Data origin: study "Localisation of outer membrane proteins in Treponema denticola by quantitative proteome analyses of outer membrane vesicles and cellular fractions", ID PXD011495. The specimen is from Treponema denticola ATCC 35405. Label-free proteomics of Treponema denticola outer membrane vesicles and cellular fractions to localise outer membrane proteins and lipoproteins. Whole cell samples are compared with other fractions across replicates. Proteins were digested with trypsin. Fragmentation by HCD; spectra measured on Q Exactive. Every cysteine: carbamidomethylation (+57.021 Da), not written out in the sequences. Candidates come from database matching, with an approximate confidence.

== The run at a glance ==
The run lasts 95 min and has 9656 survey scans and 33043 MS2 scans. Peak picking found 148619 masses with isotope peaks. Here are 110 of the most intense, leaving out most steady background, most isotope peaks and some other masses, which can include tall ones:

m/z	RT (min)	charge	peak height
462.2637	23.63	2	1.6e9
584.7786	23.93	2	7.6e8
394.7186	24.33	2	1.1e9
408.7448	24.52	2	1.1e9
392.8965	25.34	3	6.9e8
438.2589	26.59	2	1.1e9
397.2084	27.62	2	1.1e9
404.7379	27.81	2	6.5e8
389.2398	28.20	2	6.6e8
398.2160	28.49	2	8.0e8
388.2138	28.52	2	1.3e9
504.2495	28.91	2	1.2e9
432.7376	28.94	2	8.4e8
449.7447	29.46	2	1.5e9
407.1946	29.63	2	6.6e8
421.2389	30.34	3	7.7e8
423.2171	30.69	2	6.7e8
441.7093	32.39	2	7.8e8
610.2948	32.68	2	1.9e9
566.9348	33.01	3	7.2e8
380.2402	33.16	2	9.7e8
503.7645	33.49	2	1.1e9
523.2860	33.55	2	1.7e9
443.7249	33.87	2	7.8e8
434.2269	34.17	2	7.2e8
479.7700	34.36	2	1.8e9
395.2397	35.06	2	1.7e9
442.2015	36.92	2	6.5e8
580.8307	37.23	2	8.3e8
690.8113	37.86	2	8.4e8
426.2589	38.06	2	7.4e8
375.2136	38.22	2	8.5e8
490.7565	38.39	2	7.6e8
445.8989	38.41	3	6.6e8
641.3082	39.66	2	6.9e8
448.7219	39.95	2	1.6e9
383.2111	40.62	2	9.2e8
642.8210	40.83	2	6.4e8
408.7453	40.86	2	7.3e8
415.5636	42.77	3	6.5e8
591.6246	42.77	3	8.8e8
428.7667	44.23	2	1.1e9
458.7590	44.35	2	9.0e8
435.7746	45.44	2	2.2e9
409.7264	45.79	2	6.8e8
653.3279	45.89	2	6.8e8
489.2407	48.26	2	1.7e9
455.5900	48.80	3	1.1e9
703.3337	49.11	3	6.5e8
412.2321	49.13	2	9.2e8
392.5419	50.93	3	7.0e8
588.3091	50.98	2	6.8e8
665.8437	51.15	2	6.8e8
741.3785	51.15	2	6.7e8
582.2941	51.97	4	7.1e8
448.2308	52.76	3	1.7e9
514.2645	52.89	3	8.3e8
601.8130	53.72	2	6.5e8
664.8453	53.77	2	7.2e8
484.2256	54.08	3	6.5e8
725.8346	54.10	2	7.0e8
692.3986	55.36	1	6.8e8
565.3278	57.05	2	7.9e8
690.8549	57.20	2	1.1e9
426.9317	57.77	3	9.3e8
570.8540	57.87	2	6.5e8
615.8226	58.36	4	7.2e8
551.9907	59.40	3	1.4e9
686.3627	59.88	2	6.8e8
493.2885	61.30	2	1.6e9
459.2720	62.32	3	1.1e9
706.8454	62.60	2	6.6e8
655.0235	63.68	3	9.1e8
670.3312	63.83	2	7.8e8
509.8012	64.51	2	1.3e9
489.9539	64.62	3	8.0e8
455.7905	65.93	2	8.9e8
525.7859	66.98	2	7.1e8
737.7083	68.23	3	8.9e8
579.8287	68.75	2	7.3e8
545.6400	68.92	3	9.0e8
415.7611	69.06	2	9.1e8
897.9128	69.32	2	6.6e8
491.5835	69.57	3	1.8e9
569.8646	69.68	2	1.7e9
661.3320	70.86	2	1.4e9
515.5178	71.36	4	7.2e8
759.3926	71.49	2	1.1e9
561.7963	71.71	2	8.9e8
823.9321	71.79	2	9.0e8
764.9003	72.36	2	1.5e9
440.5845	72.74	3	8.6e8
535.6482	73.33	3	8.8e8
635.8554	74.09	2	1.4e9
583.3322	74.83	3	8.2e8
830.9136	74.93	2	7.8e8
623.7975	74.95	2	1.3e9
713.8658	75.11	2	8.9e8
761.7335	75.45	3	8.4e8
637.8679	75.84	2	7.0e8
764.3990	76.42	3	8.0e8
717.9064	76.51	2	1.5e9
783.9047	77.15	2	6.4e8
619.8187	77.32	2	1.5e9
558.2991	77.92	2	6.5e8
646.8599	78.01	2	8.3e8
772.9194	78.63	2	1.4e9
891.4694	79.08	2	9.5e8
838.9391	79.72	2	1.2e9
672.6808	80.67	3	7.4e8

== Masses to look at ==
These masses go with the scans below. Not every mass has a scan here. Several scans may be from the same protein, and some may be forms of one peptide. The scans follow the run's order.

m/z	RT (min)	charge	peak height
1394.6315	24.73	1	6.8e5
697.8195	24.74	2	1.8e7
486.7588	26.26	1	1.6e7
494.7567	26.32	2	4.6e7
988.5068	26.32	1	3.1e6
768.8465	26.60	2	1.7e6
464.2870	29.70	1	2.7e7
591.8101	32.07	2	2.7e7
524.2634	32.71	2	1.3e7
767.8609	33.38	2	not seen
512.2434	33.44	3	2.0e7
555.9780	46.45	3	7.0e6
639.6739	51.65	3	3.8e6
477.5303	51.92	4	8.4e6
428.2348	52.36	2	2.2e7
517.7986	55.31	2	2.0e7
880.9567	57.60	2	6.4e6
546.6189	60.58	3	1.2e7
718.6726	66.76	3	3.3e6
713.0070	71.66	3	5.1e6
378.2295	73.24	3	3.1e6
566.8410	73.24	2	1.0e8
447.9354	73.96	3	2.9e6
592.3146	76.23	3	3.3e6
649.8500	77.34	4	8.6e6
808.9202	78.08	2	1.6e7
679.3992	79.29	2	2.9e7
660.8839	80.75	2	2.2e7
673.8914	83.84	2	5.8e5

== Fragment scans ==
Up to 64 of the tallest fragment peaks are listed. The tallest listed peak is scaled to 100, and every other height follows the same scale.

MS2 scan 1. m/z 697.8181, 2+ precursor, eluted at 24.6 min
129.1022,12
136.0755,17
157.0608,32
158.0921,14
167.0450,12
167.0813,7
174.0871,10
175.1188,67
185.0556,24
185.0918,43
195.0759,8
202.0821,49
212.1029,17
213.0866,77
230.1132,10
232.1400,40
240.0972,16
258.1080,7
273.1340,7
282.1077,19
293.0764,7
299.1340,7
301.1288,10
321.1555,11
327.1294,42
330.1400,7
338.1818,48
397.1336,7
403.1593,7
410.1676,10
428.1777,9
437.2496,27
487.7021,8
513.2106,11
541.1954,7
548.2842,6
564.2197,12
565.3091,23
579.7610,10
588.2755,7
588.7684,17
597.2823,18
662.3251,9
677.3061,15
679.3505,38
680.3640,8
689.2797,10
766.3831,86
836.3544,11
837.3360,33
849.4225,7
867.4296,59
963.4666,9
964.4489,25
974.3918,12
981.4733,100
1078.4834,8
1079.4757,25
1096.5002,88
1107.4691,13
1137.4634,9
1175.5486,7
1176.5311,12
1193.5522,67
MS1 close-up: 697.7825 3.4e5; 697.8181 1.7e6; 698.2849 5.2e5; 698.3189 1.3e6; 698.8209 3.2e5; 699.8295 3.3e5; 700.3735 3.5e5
Sequence: SNPDNTSNQVYR [confident, 99%]
Source protein: Lipoprotein, putative (TDE_1404, Q73MV3)
Fragment ions:
175.1188  y1
338.1818  y2
437.2496  y3
565.3091  y4
679.3505  y5
766.3831  y6
867.4296  y7
981.4733  y8
1096.5002  y9
1193.5522  y10
597.2823  y10++
202.0821  b2
299.1340  b3
158.0921  y1-NH3
321.1555  y2-NH3
548.2842  y4-NH3
662.3251  y5-NH3
849.4225  y7-H2O
963.4666  y8-H2O
964.4489  y8-NH3
1078.4834  y9-H2O
1079.4757  y9-NH3
1175.5486  y10-H2O
1176.5311  y10-NH3
588.2755  y10-H2O++
588.7684  y10-NH3++
185.0556  b2-NH3
282.1077  b3-NH3
397.1336  b4-NH3
174.0871  a2
185.0918  int PD-CO
212.1029  int NP
213.0866  int PD
327.1294  int NPD
330.1400  int SNQ
428.1777  int PDNT
136.0755  imm(Y)

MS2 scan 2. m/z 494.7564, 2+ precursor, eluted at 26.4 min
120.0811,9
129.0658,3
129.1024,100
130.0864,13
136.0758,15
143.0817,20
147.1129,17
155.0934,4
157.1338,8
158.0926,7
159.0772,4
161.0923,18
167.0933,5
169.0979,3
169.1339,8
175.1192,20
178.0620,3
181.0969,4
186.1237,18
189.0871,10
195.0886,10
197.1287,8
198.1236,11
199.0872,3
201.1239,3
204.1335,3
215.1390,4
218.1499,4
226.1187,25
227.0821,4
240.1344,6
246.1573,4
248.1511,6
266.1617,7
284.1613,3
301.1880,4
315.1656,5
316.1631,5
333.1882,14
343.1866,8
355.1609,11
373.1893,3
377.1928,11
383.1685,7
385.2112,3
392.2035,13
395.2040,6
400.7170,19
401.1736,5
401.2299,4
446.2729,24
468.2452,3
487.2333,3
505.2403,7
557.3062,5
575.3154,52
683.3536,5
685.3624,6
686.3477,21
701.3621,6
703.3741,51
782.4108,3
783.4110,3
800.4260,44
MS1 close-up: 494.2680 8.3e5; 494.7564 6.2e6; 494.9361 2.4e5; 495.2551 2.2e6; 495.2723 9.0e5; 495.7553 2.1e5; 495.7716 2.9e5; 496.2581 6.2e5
Sequence: STPQELSAR [confident, 99%]
Source protein: Flagellar protein FliL (fliL, F7IU92)
Fragment ions:
175.1192  y1
246.1573  y2
333.1882  y3
446.2729  y4
575.3154  y5
703.3741  y6
800.4260  y7
400.7170  y7++
189.0871  b2
158.0926  y1-NH3
316.1631  y3-NH3
557.3062  y5-H2O
685.3624  y6-H2O
686.3477  y6-NH3
343.1866  y6-H2O++
782.4108  y7-H2O
392.2035  y7-NH3++
161.0923  a2
159.0772  int SA
198.1236  int PQ-CO
201.1239  int LS
226.1187  int PQ
355.1609  int PQE
468.2452  int PQEL

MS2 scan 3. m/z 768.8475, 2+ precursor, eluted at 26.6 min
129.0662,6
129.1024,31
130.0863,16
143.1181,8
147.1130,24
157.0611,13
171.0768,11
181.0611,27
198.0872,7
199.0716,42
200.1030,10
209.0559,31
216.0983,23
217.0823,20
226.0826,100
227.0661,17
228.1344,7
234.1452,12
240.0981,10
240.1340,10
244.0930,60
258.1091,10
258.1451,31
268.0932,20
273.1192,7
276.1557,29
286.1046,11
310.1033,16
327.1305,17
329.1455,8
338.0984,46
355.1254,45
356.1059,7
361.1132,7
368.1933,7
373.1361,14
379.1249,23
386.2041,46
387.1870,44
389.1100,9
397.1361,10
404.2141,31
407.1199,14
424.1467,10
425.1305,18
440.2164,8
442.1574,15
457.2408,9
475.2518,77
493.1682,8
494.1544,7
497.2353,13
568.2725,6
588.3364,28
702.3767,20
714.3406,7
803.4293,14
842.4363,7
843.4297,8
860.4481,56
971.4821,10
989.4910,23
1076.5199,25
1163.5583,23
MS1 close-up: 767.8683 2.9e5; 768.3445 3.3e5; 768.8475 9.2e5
Sequence: ENESSEGTNLAQEK with an M+1 precursor [confident, 99%]
Source protein: Lipoprotein, putative (TDE_1404, Q73MV3)
Fragment ions:
147.1130  y1
276.1557  y2
404.2141  y3
475.2518  y4
588.3364  y5
702.3767  y6
803.4293  y7
860.4481  y8
989.4910  y9
1076.5199  y10
1163.5583  y11
244.0930  b2
373.1361  b3
129.1024  y1-H2O
130.0863  y1-NH3
258.1451  y2-H2O
386.2041  y3-H2O
387.1870  y3-NH3
457.2408  y4-H2O
842.4363  y8-H2O
843.4297  y8-NH3
971.4821  y9-H2O
226.0826  b2-H2O
227.0661  b2-NH3
355.1254  b3-H2O
356.1059  b3-NH3
442.1574  b4-H2O
216.0983  a2
199.0716  int ES-H2O
200.1030  int AQ
217.0823  int ES
228.1344  int NL
240.0981  int QE-H2O
258.1091  int QE
273.1192  int GTN
329.1455  int AQE

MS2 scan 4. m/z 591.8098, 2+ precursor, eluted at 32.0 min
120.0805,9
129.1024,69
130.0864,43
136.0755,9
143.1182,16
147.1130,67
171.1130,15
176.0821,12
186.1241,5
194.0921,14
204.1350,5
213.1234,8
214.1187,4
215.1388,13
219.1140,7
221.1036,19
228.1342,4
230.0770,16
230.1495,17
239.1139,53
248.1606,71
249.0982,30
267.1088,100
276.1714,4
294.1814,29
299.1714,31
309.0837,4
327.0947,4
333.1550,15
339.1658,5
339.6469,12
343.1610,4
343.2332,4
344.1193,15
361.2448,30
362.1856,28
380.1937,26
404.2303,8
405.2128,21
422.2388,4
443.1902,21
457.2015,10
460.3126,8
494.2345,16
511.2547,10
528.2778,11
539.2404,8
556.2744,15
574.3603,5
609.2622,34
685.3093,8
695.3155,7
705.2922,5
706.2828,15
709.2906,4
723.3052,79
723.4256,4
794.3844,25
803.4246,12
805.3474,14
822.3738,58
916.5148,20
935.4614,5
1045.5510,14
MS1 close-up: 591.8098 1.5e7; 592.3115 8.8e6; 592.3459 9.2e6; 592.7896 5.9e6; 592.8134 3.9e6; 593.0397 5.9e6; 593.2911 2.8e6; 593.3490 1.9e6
Sequence: HEINDNVLTK [confident, 99%]
Source protein: Flagellar protein FliL (fliL, F7IU92)
Fragment ions:
147.1130  y1
248.1606  y2
361.2448  y3
460.3126  y4
574.3603  y5
803.4246  y7
916.5148  y8
1045.5510  y9
267.1088  b2
380.1937  b3
494.2345  b4
609.2622  b5
723.3052  b6
822.3738  b7
935.4614  b8
129.1024  y1-H2O
130.0864  y1-NH3
230.1495  y2-H2O
343.2332  y3-H2O
249.0982  b2-H2O
362.1856  b3-H2O
705.2922  b6-H2O
706.2828  b6-NH3
805.3474  b7-NH3
239.1139  a2
695.3155  a6
794.3844  a7
186.1241  int NV-CO
214.1187  int NV
215.1388  int LT
228.1342  int IN
230.0770  int ND
343.1610  int IND
344.1193  int NDN
443.1902  int NDNV
457.2015  int INDN

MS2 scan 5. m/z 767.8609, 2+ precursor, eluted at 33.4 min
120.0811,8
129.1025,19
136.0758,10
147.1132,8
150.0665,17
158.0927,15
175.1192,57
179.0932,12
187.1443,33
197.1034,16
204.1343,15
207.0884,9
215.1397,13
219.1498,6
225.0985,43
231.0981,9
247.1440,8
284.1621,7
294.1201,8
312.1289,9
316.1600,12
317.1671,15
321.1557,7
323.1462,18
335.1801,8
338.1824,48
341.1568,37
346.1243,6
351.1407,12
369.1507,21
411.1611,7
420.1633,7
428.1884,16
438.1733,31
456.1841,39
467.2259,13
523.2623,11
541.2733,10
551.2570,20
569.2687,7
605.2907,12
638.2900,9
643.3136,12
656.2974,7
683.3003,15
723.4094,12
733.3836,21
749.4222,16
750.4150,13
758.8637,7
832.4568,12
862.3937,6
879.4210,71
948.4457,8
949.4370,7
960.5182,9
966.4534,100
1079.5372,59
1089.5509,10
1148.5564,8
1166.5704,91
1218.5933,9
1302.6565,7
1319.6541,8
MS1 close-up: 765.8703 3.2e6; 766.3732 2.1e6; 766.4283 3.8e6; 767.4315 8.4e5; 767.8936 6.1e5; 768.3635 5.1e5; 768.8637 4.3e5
Sequence: GSSHSISPVSEEYR [confident, 99%]
Source protein: Flagellar protein FliL (fliL, F7IU92)
Fragment ions:
175.1192  y1
338.1824  y2
467.2259  y3
683.3003  y5
879.4210  y7
966.4534  y8
1079.5372  y9
1166.5704  y10
369.1507  b4
456.1841  b5
569.2687  b6
656.2974  b7
158.0927  y1-NH3
321.1557  y2-NH3
862.3937  y7-NH3
948.4457  y8-H2O
1148.5564  y10-H2O
643.3136  y11-H2O++
351.1407  b4-H2O
438.1733  b5-H2O
551.2570  b6-H2O
638.2900  b7-H2O
341.1568  a4
428.1884  a5
541.2733  a6
197.1034  int SH-CO
207.0884  int SH-H2O
225.0985  int SH
284.1621  int SPV
294.1201  int SSH-H2O
312.1289  int SSH
346.1243  int SEE
136.0758  imm(Y)

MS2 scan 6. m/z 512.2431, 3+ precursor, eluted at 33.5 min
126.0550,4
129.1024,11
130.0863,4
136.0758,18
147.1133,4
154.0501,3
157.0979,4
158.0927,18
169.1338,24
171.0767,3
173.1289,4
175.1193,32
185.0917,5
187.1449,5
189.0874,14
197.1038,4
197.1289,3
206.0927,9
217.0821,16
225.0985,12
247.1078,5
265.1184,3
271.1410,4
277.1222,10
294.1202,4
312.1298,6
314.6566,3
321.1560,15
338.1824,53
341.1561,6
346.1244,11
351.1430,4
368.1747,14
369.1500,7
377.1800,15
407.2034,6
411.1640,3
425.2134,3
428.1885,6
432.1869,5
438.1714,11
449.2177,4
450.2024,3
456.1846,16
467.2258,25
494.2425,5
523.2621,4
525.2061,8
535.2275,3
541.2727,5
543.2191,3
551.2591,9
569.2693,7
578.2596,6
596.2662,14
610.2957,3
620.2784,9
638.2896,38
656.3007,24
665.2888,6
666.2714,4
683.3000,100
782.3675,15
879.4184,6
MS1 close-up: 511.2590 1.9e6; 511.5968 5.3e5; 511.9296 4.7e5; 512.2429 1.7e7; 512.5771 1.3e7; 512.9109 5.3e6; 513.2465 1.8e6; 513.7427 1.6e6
Same neutral mass as scan 5, at another charge and at about the same time. Shared peaks include that scan's b5, b6, b7, y1, y2, y3, y5 and y7.
Sequence: GSSHSISPVSEEYR [confident, 99%]
Source protein: Flagellar protein FliL (fliL, F7IU92)
Fragment ions:
175.1193  y1
338.1824  y2
467.2258  y3
596.2662  y4
683.3000  y5
782.3675  y6
879.4184  y7
369.1500  b4
456.1846  b5
569.2693  b6
656.3007  b7
377.1800  b8++
158.0927  y1-NH3
321.1560  y2-NH3
449.2177  y3-H2O
450.2024  y3-NH3
578.2596  y4-H2O
665.2888  y5-H2O
666.2714  y5-NH3
351.1430  b4-H2O
438.1714  b5-H2O
551.2591  b6-H2O
638.2896  b7-H2O
368.1747  b8-H2O++
341.1561  a4
428.1885  a5
541.2727  a6
157.0979  int SP-CO
169.1338  int PV-CO
185.0917  int SP
189.0874  int SE-CO
197.1038  int SH-CO
197.1289  int PV
217.0821  int SE
225.0985  int SH
294.1202  int SSH-H2O
312.1298  int SSH
346.1244  int SEE
425.2134  int SHSI
136.0758  imm(Y)

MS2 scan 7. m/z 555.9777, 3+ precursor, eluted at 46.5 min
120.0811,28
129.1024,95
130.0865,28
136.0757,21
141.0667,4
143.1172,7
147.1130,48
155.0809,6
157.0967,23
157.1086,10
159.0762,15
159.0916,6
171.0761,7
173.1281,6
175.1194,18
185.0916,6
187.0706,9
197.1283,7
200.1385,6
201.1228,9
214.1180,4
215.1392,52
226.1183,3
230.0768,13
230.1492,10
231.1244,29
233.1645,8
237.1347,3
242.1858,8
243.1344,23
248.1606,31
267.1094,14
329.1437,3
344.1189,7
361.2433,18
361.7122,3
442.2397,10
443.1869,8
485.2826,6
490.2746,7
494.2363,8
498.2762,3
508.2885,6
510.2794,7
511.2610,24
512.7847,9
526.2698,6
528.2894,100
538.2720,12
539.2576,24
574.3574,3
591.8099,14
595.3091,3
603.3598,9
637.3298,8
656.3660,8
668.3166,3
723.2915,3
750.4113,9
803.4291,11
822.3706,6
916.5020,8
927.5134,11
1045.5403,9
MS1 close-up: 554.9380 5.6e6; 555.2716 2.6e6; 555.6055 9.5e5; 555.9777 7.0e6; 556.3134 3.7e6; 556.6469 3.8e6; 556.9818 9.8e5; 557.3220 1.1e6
Against scan 4, this peptide measures about 483.31 Da heavier. Shared peaks include scan 4's y1, y2, y3, y5, y7, y8 and y9. Moved by the same mass: scan 4's b2 to 750.4113 (b6 here).
Sequence: IEIKHEINDNVLTK [confident, 99%]
Source protein: Flagellar protein FliL (fliL, F7IU92)
Fragment ions:
147.1130  y1
248.1606  y2
361.2433  y3
574.3574  y5
803.4291  y7
916.5020  y8
1045.5403  y9
591.8099  y10++
243.1344  b2
750.4113  b6
129.1024  y1-H2O
130.0865  y1-NH3
230.1492  y2-H2O
603.3598  b5-H2O
538.2720  b9-NH3++
215.1392  a2
329.1437  int DNV
344.1189  int NDN
443.1869  int NDNV
494.2363  int HEIN
508.2885  int EIKH

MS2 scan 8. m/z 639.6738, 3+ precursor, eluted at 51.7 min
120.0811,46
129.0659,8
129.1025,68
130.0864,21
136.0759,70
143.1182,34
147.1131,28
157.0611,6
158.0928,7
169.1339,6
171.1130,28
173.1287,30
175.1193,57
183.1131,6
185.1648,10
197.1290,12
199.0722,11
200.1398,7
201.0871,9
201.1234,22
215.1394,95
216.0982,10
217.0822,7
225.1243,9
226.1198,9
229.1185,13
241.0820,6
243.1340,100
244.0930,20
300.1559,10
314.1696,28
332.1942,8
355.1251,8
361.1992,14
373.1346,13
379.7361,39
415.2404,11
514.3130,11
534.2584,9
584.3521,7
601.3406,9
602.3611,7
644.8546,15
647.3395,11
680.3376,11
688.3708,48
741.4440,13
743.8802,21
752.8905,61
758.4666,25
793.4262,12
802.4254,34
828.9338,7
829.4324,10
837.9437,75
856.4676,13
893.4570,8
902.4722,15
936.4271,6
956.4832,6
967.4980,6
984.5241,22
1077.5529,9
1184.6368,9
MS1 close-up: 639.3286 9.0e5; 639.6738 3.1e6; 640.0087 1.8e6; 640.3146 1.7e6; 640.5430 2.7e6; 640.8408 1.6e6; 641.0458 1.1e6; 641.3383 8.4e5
Sequence: LEAVESSSIQDNIVTRR [confident, 99%]
Source protein: Lipoprotein, putative (TDE_1404, Q73MV3)
Fragment ions:
175.1193  y1
758.4666  y6
379.7361  y6++
601.3406  y10++
644.8546  y11++
688.3708  y12++
752.8905  y13++
802.4254  y14++
837.9437  y15++
902.4722  y16++
243.1340  b2
314.1696  b3
158.0928  y1-NH3
415.2404  y3-NH3
514.3130  y4-NH3
741.4440  y6-NH3
856.4676  y7-NH3
984.5241  y8-NH3
1184.6368  y10-NH3
743.8802  y13-H2O++
793.4262  y14-H2O++
828.9338  y15-H2O++
829.4324  y15-NH3++
893.4570  y16-H2O++
225.1243  b2-H2O
215.1394  a2
143.1182  int AV-CO
171.1130  int AV
173.1287  int SI-CO
183.1131  int SI-H2O
199.0722  int ES-H2O
201.0871  int EA
201.1234  int SI
216.0982  int QD-CO
217.0822  int ES
229.1185  int VE
244.0930  int QD
300.1559  int EAV

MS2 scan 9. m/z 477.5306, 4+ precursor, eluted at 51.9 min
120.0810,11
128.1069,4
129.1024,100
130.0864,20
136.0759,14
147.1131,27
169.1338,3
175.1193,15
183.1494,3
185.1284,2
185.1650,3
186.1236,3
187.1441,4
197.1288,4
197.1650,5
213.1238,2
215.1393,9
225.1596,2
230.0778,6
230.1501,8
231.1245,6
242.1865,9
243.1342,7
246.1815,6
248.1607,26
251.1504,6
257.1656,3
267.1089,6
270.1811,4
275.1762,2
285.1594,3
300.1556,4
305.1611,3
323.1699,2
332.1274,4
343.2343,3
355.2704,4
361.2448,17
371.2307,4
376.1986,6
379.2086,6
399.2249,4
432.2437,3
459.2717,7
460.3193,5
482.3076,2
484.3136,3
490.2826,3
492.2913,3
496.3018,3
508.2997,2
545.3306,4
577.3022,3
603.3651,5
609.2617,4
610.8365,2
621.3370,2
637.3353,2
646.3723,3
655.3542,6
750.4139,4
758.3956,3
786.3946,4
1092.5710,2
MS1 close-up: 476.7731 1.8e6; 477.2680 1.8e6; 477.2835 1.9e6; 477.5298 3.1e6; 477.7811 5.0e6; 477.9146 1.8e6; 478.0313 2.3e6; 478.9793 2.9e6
Against scan 7, this peptide measures about 241.18 Da heavier. The peaks in common include scan 7's y1, y2 and y3. Shifted by that mass: scan 7's b2 to 484.3136 (b4 here).
Sequence: IKIEIKHEINDNVLTK [confident, 99%]
Source protein: Flagellar protein FliL (fliL, F7IU92)
Fragment ions:
147.1131  y1
248.1607  y2
361.2448  y3
242.1865  b2
355.2704  b3
484.3136  b4
496.3018  b8++
129.1024  y1-H2O
130.0864  y1-NH3
230.1501  y2-H2O
343.2343  y3-H2O
786.3946  y7-NH3
225.1596  b2-NH3
169.1338  b3-H2O++
371.2307  int KIE

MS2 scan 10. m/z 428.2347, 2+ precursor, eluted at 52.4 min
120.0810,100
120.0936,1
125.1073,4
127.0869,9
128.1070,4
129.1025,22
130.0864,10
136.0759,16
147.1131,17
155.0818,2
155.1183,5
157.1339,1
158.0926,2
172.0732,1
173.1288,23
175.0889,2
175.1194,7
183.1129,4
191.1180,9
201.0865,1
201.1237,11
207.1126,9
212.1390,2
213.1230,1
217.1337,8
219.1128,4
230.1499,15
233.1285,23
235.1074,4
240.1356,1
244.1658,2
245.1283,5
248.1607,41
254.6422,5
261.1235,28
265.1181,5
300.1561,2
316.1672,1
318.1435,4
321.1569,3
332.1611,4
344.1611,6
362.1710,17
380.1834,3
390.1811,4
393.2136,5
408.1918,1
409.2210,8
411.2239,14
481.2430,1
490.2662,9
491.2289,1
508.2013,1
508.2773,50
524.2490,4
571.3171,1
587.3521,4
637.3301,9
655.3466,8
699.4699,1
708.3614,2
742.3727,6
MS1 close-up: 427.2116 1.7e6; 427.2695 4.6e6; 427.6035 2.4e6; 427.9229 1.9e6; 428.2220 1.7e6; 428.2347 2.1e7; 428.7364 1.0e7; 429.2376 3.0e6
Sequence: LSFPYTK [confident, 99%]
Source protein: Lipoprotein, putative (TDE_1404, Q73MV3)
Fragment ions:
147.1131  y1
248.1607  y2
411.2239  y3
508.2773  y4
254.6422  y4++
655.3466  y5
742.3727  y6
201.1237  b2
129.1025  y1-H2O
130.0864  y1-NH3
230.1499  y2-H2O
393.2136  y3-H2O
490.2662  y4-H2O
637.3301  y5-H2O
183.1129  b2-H2O
173.1288  a2
207.1126  int SF-CO
217.1337  int FP-CO
233.1285  int PY-CO
235.1074  int SF
245.1283  int FP
261.1235  int PY
265.1181  int YT
332.1611  int SFP
344.1611  int PYT-H2O
362.1710  int PYT
408.1918  int FPY
120.0810  imm(F)
136.0759  imm(Y)

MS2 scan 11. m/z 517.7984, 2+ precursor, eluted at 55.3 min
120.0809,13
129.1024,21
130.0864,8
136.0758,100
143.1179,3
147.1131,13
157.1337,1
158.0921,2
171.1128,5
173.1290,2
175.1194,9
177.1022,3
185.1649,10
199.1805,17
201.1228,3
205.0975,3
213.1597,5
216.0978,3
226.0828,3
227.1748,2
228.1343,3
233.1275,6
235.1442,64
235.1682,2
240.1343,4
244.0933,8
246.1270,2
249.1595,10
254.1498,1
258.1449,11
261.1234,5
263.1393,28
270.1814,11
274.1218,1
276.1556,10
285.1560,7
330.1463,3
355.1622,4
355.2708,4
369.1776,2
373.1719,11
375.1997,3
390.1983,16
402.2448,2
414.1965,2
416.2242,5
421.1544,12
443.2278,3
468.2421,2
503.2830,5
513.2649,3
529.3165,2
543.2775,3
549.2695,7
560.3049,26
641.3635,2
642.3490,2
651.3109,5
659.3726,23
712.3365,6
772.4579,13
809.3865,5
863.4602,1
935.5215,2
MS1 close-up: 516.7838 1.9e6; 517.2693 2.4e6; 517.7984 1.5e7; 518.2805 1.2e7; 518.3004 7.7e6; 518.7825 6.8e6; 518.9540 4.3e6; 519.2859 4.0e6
Sequence: VYIVGLNEK [confident, 99%]
Source protein: Lipoprotein, putative (TDE_1404, Q73MV3)
Fragment ions:
147.1131  y1
276.1556  y2
390.1983  y3
503.2830  y4
560.3049  y5
659.3726  y6
772.4579  y7
935.5215  y8
263.1393  b2
129.1024  y1-H2O
130.0864  y1-NH3
258.1449  y2-H2O
373.1719  y3-NH3
543.2775  y5-NH3
641.3635  y6-H2O
642.3490  y6-NH3
235.1442  a2
143.1179  int GL-CO
171.1128  int GL
185.1649  int IV-CO
213.1597  int IV
216.0978  int NE-CO
226.0828  int NE-H2O
228.1343  int LN
244.0933  int NE
270.1814  int IVG
285.1560  int GLN
414.1965  int GLNE
136.0758  imm(Y)

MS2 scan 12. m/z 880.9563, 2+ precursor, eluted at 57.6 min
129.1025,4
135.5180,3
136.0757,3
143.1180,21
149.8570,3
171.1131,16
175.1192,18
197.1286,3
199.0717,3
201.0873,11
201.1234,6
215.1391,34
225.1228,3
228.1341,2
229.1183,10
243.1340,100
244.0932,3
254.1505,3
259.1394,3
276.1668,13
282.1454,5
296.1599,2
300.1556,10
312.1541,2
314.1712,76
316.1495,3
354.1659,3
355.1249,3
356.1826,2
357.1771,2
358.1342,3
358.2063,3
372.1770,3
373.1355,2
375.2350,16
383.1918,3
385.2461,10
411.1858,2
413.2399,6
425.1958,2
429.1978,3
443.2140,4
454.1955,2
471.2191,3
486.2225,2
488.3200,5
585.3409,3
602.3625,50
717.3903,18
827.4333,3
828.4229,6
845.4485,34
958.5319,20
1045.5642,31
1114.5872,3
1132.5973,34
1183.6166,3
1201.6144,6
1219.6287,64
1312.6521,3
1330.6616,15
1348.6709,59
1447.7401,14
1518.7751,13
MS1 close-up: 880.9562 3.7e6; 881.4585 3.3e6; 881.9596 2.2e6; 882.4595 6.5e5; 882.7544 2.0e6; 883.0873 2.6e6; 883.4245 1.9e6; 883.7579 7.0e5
Relative to scan 8, the neutral mass is about 156.10 Da lighter. The peaks in common include scan 8's b2, b3 and y1. Shifted by that mass: scan 8's y6 to 602.3625 (y5 here).
Sequence: LEAVESSSIQDNIVTR [confident, 99%]
Source protein: Lipoprotein, putative (TDE_1404, Q73MV3)
Fragment ions:
175.1192  y1
276.1668  y2
375.2350  y3
488.3200  y4
602.3625  y5
717.3903  y6
845.4485  y7
958.5319  y8
1045.5642  y9
1132.5973  y10
1219.6287  y11
1348.6709  y12
1447.7401  y13
1518.7751  y14
243.1340  b2
314.1712  b3
413.2399  b4
259.1394  y2-NH3
358.2063  y3-NH3
585.3409  y5-NH3
827.4333  y7-H2O
828.4229  y7-NH3
1114.5872  y10-H2O
1201.6144  y11-H2O
1330.6616  y12-H2O
225.1228  b2-H2O
296.1599  b3-H2O
215.1391  a2
385.2461  a4
143.1180  int AV-CO
171.1131  int AV
201.0873  int EA
201.1234  int SI
228.1341  int NI
229.1183  int VE
244.0932  int QD
282.1454  int EAV-H2O
300.1556  int EAV
316.1495  int VES
357.1771  int IQD
358.1342  int QDN
429.1978  int EAVE
471.2191  int IQDN

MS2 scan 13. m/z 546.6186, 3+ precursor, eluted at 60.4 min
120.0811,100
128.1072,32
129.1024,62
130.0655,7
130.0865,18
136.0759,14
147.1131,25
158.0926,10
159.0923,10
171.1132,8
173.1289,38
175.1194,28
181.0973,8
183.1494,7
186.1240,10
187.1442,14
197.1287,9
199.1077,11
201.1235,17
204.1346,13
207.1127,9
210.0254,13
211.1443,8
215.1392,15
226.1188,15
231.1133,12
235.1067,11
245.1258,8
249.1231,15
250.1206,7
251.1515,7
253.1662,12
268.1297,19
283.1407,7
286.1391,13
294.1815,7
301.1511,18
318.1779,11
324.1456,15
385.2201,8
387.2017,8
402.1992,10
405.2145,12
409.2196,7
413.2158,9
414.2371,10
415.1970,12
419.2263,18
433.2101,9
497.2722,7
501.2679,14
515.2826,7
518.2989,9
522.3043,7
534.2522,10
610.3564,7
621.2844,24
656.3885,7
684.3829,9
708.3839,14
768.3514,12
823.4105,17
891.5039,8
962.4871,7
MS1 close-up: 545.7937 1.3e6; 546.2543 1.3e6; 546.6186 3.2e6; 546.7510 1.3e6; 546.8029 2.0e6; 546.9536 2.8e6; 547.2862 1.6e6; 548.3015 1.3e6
Sequence: GKDIITLEFSDTNGK [probable, 95%]
Source protein: Lipoprotein, putative (TDE_1404, Q73MV3)
Fragment ions:
147.1131  y1
204.1346  y2
318.1779  y3
419.2263  y4
534.2522  y5
621.2844  y6
768.3514  y7
186.1240  b2
301.1511  b3
414.2371  b4
129.1024  y1-H2O
130.0865  y1-NH3
402.1992  y4-NH3
283.1407  b3-H2O
199.1077  b4-NH3++
610.3564  b6-H2O
120.0811  imm(F)

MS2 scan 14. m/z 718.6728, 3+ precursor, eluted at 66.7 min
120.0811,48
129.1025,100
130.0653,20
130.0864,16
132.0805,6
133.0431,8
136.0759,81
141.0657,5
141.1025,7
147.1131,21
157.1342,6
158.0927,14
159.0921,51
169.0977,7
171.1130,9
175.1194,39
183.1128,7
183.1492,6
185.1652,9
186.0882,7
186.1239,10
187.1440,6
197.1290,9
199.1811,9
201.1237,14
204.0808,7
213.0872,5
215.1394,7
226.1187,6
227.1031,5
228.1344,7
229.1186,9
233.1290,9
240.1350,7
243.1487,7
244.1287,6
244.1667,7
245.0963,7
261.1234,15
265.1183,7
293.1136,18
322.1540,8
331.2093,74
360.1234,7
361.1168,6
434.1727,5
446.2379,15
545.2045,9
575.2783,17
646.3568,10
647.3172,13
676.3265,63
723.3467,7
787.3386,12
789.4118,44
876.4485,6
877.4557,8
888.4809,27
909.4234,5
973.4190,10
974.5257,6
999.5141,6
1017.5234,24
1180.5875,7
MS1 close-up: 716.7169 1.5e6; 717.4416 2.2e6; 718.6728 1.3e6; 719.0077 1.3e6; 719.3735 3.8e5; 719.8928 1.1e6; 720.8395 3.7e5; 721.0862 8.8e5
Sequence: GGKPM(+15.99)DGQWYEVITEDGVR with an M+1 precursor [probable, 95%]
Source protein: Lipoprotein, putative (TDE_1404, Q73MV3)
Fragment ions:
175.1194  y1
331.2093  y3
446.2379  y4
575.2783  y5
676.3265  y6
789.4118  y7
888.4809  y8
1017.5234  y9
1180.5875  y10
243.1487  b3
787.3386  b8
973.4190  b9
158.0927  y1-NH3
999.5141  y9-H2O
226.1187  b3-NH3
723.3467  b8-CH4SO
909.4234  b9-CH4SO
186.0882  int GQ
186.1239  int GK
187.1440  int IT-CO
197.1290  int IT-H2O
201.1237  int EV-CO
215.1394  int IT
229.1186  int EV
245.0963  int PM(+15.99)
265.1183  int YE-CO
293.1136  int YE
360.1234  int PM(+15.99)D
545.2045  int PM(+15.99)DGQ
136.0759  imm(Y)
159.0921  imm(W)

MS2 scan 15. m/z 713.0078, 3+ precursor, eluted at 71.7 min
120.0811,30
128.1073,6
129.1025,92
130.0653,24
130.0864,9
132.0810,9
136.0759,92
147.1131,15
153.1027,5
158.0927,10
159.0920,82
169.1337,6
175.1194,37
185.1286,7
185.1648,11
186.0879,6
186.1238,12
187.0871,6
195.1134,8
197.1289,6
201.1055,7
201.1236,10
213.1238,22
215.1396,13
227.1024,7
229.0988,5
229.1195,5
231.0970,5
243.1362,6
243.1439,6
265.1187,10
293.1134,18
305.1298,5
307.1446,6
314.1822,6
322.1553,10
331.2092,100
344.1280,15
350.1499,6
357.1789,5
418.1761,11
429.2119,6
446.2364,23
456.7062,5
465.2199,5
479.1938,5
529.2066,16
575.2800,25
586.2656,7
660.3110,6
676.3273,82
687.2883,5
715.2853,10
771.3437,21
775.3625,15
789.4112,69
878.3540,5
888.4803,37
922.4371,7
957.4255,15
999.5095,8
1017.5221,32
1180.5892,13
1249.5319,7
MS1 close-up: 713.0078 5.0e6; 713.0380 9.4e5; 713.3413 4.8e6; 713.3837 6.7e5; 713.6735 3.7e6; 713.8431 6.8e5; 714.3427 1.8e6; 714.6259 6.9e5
Sequence: GGKPMDGQWYEVITEDGVR [confident, 99%]
Source protein: Lipoprotein, putative (TDE_1404, Q73MV3)
Fragment ions:
175.1194  y1
331.2092  y3
446.2364  y4
575.2800  y5
676.3273  y6
789.4112  y7
888.4803  y8
1017.5221  y9
1180.5892  y10
243.1439  b3
586.2656  b6
771.3437  b8
957.4255  b9
1249.5319  b11
158.0927  y1-NH3
314.1822  y3-NH3
429.2119  y4-NH3
999.5095  y9-H2O
186.0879  int GQ
186.1238  int GK
197.1289  int IT-H2O
201.1055  int PM-CO
201.1236  int EV-CO
215.1396  int IT
229.0988  int PM
229.1195  int EV
231.0970  int TE
265.1187  int YE-CO
293.1134  int YE
322.1553  int WY-CO
344.1280  int PMD
350.1499  int WY
479.1938  int WYE
529.2066  int PMDGQ
715.2853  int PMDGQW
136.0759  imm(Y)
159.0920  imm(W)

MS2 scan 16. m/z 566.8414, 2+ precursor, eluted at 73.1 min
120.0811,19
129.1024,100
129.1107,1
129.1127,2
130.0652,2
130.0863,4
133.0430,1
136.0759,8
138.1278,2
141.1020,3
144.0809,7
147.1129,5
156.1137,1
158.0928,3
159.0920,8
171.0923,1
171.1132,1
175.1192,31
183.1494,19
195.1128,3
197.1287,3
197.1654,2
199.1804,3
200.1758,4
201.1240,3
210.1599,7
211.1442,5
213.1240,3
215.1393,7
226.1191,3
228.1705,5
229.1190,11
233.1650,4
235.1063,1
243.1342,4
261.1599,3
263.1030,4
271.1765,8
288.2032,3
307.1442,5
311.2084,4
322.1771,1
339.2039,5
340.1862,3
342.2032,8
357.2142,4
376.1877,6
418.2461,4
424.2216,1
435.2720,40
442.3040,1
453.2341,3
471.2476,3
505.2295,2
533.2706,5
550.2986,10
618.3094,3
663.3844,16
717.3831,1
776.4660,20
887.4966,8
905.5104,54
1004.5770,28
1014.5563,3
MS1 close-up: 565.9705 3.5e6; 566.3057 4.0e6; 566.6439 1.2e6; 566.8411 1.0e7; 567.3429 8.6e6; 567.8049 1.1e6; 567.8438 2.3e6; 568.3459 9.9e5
Sequence: KVEIIDFLR [confident, 99%]
Source protein: Flagellar protein FliL (fliL, F7IU92)
Fragment ions:
175.1192  y1
288.2032  y2
435.2720  y3
550.2986  y4
663.3844  y5
776.4660  y6
905.5104  y7
1004.5770  y8
228.1705  b2
357.2142  b3
158.0928  y1-NH3
271.1765  y2-NH3
418.2461  y3-NH3
533.2706  y4-NH3
887.4966  y7-H2O
210.1599  b2-H2O
211.1442  b2-NH3
339.2039  b3-H2O
340.1862  b3-NH3
200.1758  a2
201.1240  int VE-CO
215.1393  int EI-CO
229.1190  int VE
233.1650  int FL-CO
235.1063  int DF-CO
243.1342  int EI
261.1599  int FL
263.1030  int DF
342.2032  int VEI
376.1877  int IDF
471.2476  int EIID
120.0811  imm(F)
129.1127  imm(R)

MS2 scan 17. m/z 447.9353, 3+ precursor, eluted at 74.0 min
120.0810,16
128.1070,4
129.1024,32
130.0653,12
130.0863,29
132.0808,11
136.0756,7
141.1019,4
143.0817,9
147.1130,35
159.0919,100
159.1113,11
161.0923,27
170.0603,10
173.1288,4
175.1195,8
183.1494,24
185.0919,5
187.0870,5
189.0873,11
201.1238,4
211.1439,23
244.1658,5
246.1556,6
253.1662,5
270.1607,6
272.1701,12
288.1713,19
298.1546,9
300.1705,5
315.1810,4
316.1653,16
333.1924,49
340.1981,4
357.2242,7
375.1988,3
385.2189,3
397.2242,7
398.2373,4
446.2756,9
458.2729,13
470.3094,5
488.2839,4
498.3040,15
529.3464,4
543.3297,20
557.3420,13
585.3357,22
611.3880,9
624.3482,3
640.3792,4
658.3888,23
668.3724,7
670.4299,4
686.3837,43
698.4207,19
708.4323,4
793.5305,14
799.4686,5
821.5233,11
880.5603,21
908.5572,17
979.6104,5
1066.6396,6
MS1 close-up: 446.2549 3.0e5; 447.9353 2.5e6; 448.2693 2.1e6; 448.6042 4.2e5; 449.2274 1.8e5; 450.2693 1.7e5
Sequence: TSLRVEIPLWK [confident, 99%]
Source protein: Lipoprotein, putative (TDE_1404, Q73MV3)
Fragment ions:
147.1130  y1
333.1924  y2
446.2756  y3
543.3297  y4
272.1701  y4++
189.0873  b2
458.2729  b4
557.3420  b5
686.3837  b6
799.4686  b7
129.1024  y1-H2O
130.0863  y1-NH3
315.1810  y2-H2O
316.1653  y2-NH3
668.3724  b6-H2O
161.0923  a2
529.3464  a5
658.3888  a6
173.1288  int SL-CO
183.1494  int IP-CO
201.1238  int SL
211.1439  int IP
300.1705  int LW
357.2242  int SLR
385.2189  int RVE
397.2242  int PLW
498.3040  int LRVE
159.0919  imm(W)

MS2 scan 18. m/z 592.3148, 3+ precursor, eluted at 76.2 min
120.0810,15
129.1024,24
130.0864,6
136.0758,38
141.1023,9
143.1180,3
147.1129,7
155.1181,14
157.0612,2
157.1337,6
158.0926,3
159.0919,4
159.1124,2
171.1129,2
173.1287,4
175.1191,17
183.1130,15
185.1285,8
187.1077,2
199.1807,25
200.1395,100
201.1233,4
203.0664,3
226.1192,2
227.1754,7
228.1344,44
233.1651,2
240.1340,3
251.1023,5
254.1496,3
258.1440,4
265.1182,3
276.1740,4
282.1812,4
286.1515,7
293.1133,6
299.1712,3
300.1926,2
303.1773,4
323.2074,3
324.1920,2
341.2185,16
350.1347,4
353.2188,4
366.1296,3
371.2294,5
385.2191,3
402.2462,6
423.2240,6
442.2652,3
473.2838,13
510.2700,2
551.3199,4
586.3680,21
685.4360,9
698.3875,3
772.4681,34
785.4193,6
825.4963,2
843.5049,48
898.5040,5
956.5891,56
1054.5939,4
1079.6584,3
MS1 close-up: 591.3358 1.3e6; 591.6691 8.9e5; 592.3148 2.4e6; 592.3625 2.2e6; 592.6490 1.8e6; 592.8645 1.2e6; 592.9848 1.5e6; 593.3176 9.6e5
Sequence: LLSDYEGVLSFKFEK [confident, 99%]
Source protein: Lipoprotein, putative (TDE_1404, Q73MV3)
Fragment ions:
147.1129  y1
423.2240  y3
551.3199  y4
698.3875  y5
785.4193  y6
898.5040  y7
1054.5939  y9
227.1754  b2
129.1024  y1-H2O
130.0864  y1-NH3
258.1440  y2-H2O
199.1807  a2
120.0810  imm(F)
136.0758  imm(Y)

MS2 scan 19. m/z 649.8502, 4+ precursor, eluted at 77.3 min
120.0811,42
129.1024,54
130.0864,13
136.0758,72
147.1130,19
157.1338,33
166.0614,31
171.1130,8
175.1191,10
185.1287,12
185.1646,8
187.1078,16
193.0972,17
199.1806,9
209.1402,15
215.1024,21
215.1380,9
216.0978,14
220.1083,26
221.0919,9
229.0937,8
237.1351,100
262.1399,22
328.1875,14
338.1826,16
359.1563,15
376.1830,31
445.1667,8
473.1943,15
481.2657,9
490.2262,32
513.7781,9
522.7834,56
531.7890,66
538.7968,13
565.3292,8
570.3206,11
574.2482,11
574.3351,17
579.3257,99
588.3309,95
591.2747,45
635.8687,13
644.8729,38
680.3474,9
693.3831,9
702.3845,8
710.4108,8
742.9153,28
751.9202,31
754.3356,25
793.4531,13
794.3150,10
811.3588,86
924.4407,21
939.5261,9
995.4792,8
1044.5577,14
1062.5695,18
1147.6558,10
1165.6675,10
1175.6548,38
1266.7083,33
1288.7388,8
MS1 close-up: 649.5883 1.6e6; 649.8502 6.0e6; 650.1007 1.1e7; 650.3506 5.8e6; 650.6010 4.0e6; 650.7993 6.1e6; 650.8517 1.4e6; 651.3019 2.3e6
Sequence: VHTADRIPATLIVDVALGYTNNDK [confident, 99%]
Source protein: Flagellar protein FliL (fliL, F7IU92)
Fragment ions:
147.1130  y1
262.1399  y2
376.1830  y3
490.2262  y4
591.2747  y5
754.3356  y6
811.3588  y7
924.4407  y8
995.4792  y9
237.1351  b2
338.1826  b3
680.3474  b6
481.2657  b9++
1062.5695  b10
531.7890  b10++
1175.6548  b11
588.3309  b11++
1288.7388  b12
644.8729  b12++
751.9202  b14++
129.1024  y1-H2O
130.0864  y1-NH3
359.1563  y3-NH3
473.1943  y4-NH3
574.2482  y5-NH3
1044.5577  b10-H2O
522.7834  b10-H2O++
579.3257  b11-H2O++
635.8687  b12-H2O++
742.9153  b14-H2O++
209.1402  a2
1147.6558  a11
157.1338  int AL-CO
171.1130  int VA
185.1287  int AL
187.1078  int VD-CO
193.0972  int GY-CO
215.1024  int VD
215.1380  int TL
216.0978  int TN
221.0919  int GY
229.0937  int NN
328.1875  int IVD
445.1667  int TNND
136.0758  imm(Y)

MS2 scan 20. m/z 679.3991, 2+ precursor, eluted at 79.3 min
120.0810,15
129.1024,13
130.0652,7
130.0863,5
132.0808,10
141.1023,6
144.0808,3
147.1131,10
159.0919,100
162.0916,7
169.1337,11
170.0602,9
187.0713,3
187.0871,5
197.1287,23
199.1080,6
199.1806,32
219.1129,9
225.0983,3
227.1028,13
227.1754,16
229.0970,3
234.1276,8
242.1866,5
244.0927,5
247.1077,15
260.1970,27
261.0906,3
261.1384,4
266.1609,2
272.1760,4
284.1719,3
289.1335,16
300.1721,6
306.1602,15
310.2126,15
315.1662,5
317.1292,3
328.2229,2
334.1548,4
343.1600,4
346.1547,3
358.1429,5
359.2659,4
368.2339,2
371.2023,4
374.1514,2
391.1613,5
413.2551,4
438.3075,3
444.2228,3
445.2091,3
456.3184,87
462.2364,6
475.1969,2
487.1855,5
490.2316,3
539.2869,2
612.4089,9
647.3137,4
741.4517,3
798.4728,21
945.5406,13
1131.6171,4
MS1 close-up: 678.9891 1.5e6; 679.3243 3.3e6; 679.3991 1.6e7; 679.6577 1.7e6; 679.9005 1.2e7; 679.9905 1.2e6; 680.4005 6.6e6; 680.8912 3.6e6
Sequence: ILWFGEGVPVLK [confident, 99%]
Source protein: Lipoprotein, putative (TDE_1404, Q73MV3)
Fragment ions:
147.1131  y1
260.1970  y2
359.2659  y3
456.3184  y4
612.4089  y6
741.4517  y7
798.4728  y8
945.5406  y9
1131.6171  y10
227.1754  b2
413.2551  b3
129.1024  y1-H2O
130.0863  y1-NH3
242.1866  y2-H2O
438.3075  y4-H2O
199.1806  a2
169.1337  int VP-CO
187.0713  int GE
197.1287  int VP
244.0927  int GEG
272.1760  int LW-CO
300.1721  int LW
306.1602  int WF-CO
310.2126  int PVL
334.1548  int WF
343.1600  int GEGV
391.1613  int FGEG
120.0810  imm(F)
159.0919  imm(W)

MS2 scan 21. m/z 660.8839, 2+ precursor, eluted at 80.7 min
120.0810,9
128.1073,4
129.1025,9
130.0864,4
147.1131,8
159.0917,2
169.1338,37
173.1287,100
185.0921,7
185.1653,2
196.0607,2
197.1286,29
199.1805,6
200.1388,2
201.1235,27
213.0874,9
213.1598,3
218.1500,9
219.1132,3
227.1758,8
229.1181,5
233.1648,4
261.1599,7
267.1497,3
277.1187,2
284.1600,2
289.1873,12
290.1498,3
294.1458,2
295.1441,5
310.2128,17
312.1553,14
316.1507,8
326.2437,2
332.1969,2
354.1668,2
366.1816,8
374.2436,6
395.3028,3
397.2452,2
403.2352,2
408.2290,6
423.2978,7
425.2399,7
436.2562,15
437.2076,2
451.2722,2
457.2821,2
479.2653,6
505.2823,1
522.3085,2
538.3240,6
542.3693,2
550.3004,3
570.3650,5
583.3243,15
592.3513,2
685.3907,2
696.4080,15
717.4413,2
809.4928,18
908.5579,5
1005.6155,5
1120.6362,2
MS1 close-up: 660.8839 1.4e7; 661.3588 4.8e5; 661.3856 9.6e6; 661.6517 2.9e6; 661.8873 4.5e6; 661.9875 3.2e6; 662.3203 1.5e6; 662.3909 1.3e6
Sequence: SLDPVILFFAAK [confident, 99%]
Source protein: Lipoprotein, putative (TDE_1404, Q73MV3)
Fragment ions:
147.1131  y1
218.1500  y2
289.1873  y3
436.2562  y4
583.3243  y5
696.4080  y6
809.4928  y7
908.5579  y8
1005.6155  y9
1120.6362  y10
201.1235  b2
316.1507  b3
129.1025  y1-H2O
130.0864  y1-NH3
200.1388  y2-H2O
173.1287  a2
169.1338  int PV-CO
185.0921  int DP-CO
185.1653  int VI-CO
197.1286  int PV
199.1805  int IL-CO
213.0874  int DP
213.1598  int VI
219.1132  int FA
227.1758  int IL
229.1181  int LD
233.1648  int LF-CO
261.1599  int LF
267.1497  int FF-CO
290.1498  int FAA
295.1441  int FF
310.2128  int PVI
312.1553  int DPV
326.2437  int VIL
366.1816  int FFA
374.2436  int ILF
408.2290  int LFF
423.2978  int PVIL
425.2399  int LDPV
479.2653  int LFFA
570.3650  int PVILF
120.0810  imm(F)

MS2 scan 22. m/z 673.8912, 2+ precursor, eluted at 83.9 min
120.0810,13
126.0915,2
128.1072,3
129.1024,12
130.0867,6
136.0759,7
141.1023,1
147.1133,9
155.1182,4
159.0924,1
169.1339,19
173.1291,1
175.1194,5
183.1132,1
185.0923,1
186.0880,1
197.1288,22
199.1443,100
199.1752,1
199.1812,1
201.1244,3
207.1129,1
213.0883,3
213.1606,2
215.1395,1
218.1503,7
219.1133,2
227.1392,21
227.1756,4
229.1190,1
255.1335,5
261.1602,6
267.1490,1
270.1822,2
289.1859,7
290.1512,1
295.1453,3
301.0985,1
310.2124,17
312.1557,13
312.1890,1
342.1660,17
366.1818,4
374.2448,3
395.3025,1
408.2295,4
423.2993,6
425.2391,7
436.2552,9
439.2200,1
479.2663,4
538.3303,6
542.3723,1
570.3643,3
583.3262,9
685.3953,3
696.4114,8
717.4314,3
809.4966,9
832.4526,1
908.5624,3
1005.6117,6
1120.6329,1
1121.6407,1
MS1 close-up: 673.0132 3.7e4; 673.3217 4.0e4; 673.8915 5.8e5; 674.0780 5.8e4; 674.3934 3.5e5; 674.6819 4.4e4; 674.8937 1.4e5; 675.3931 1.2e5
Relative to scan 21, the neutral mass is about 26.01 Da heavier. Shared peaks include that scan's y3, y4, y5, y6, y7, y8, y9 and y10. Moved by the same mass: scan 21's b2 to 227.1392, b3 to 342.1660.
Sequence: (+26.02)-SLDPVILFFAAK [probable, 85%]
Source protein: Lipoprotein, putative (TDE_1404, Q73MV3)
Fragment ions:
147.1133  y1
218.1503  y2
289.1859  y3
436.2552  y4
583.3262  y5
696.4114  y6
809.4966  y7
908.5624  y8
1005.6117  y9
1120.6329  y10
227.1392  b2
342.1660  b3
439.2200  b4
129.1024  y1-H2O
130.0867  y1-NH3
201.1244  y2-NH3
199.1443  a2
169.1339  int PV-CO
185.0923  int DP-CO
197.1288  int PV
199.1812  int IL-CO
213.0883  int DP
213.1606  int VI
219.1133  int FA
227.1756  int IL
229.1190  int LD
261.1602  int LF
267.1490  int FF-CO
290.1512  int FAA
295.1453  int FF
310.2124  int PVI
312.1557  int DPV
366.1818  int FFA
374.2448  int ILF
408.2295  int LFF
423.2993  int PVIL
425.2391  int LDPV
479.2663  int LFFA
570.3643  int PVILF
717.4314  int PVILFF
120.0810  imm(F)
1121.6407  y10 M+1

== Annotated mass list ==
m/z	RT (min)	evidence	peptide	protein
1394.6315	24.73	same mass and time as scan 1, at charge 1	SNPDNTSNQVYR	Lipoprotein, putative (Q73MV3)
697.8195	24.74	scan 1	SNPDNTSNQVYR	Lipoprotein, putative (Q73MV3)
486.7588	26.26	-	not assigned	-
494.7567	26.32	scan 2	STPQELSAR	fliL
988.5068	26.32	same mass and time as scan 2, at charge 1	STPQELSAR	fliL
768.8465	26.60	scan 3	ENESSEGTNLAQEK with an M+1 precursor	Lipoprotein, putative (Q73MV3)
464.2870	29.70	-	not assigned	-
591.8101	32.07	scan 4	HEINDNVLTK	fliL
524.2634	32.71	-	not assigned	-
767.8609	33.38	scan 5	GSSHSISPVSEEYR	fliL
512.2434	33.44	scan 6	GSSHSISPVSEEYR	fliL
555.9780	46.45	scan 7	IEIKHEINDNVLTK	fliL
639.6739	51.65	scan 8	LEAVESSSIQDNIVTRR	Lipoprotein, putative (Q73MV3)
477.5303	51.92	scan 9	IKIEIKHEINDNVLTK	fliL
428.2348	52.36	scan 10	LSFPYTK	Lipoprotein, putative (Q73MV3)
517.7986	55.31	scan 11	VYIVGLNEK	Lipoprotein, putative (Q73MV3)
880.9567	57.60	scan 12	LEAVESSSIQDNIVTR	Lipoprotein, putative (Q73MV3)
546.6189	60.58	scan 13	GKDIITLEFSDTNGK	Lipoprotein, putative (Q73MV3)
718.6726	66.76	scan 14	GGKPM(+15.99)DGQWYEVITEDGVR with an M+1 precursor	Lipoprotein, putative (Q73MV3)
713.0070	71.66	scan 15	GGKPMDGQWYEVITEDGVR	Lipoprotein, putative (Q73MV3)
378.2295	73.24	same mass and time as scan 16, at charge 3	KVEIIDFLR	fliL
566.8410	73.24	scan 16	KVEIIDFLR	fliL
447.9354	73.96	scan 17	TSLRVEIPLWK	Lipoprotein, putative (Q73MV3)
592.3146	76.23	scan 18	LLSDYEGVLSFKFEK	Lipoprotein, putative (Q73MV3)
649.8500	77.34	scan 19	VHTADRIPATLIVDVALGYTNNDK	fliL
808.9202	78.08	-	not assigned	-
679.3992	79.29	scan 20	ILWFGEGVPVLK	Lipoprotein, putative (Q73MV3)
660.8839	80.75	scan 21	SLDPVILFFAAK	Lipoprotein, putative (Q73MV3)
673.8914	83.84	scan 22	(+26.02)-SLDPVILFFAAK	Lipoprotein, putative (Q73MV3)

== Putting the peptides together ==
- Scans 1, 3, 8, 10, 11, 12, 13, 14, 15, 17, 18, 20, 21 and 22: 12 peptides of Lipoprotein, putative (TDE_1404, Q73MV3). These scans cover residues 63-82, 118-129, 138-168, 183-196, 251-257, 278-292, 379-393 and 411-439 of its 439 residues.
- Scans 2, 4, 5, 6, 7, 9, 16 and 19: 7 peptides of Flagellar protein FliL (fliL, F7IU92). These scans cover residues 62-75, 92-133 and 150-165 of its 181 residues.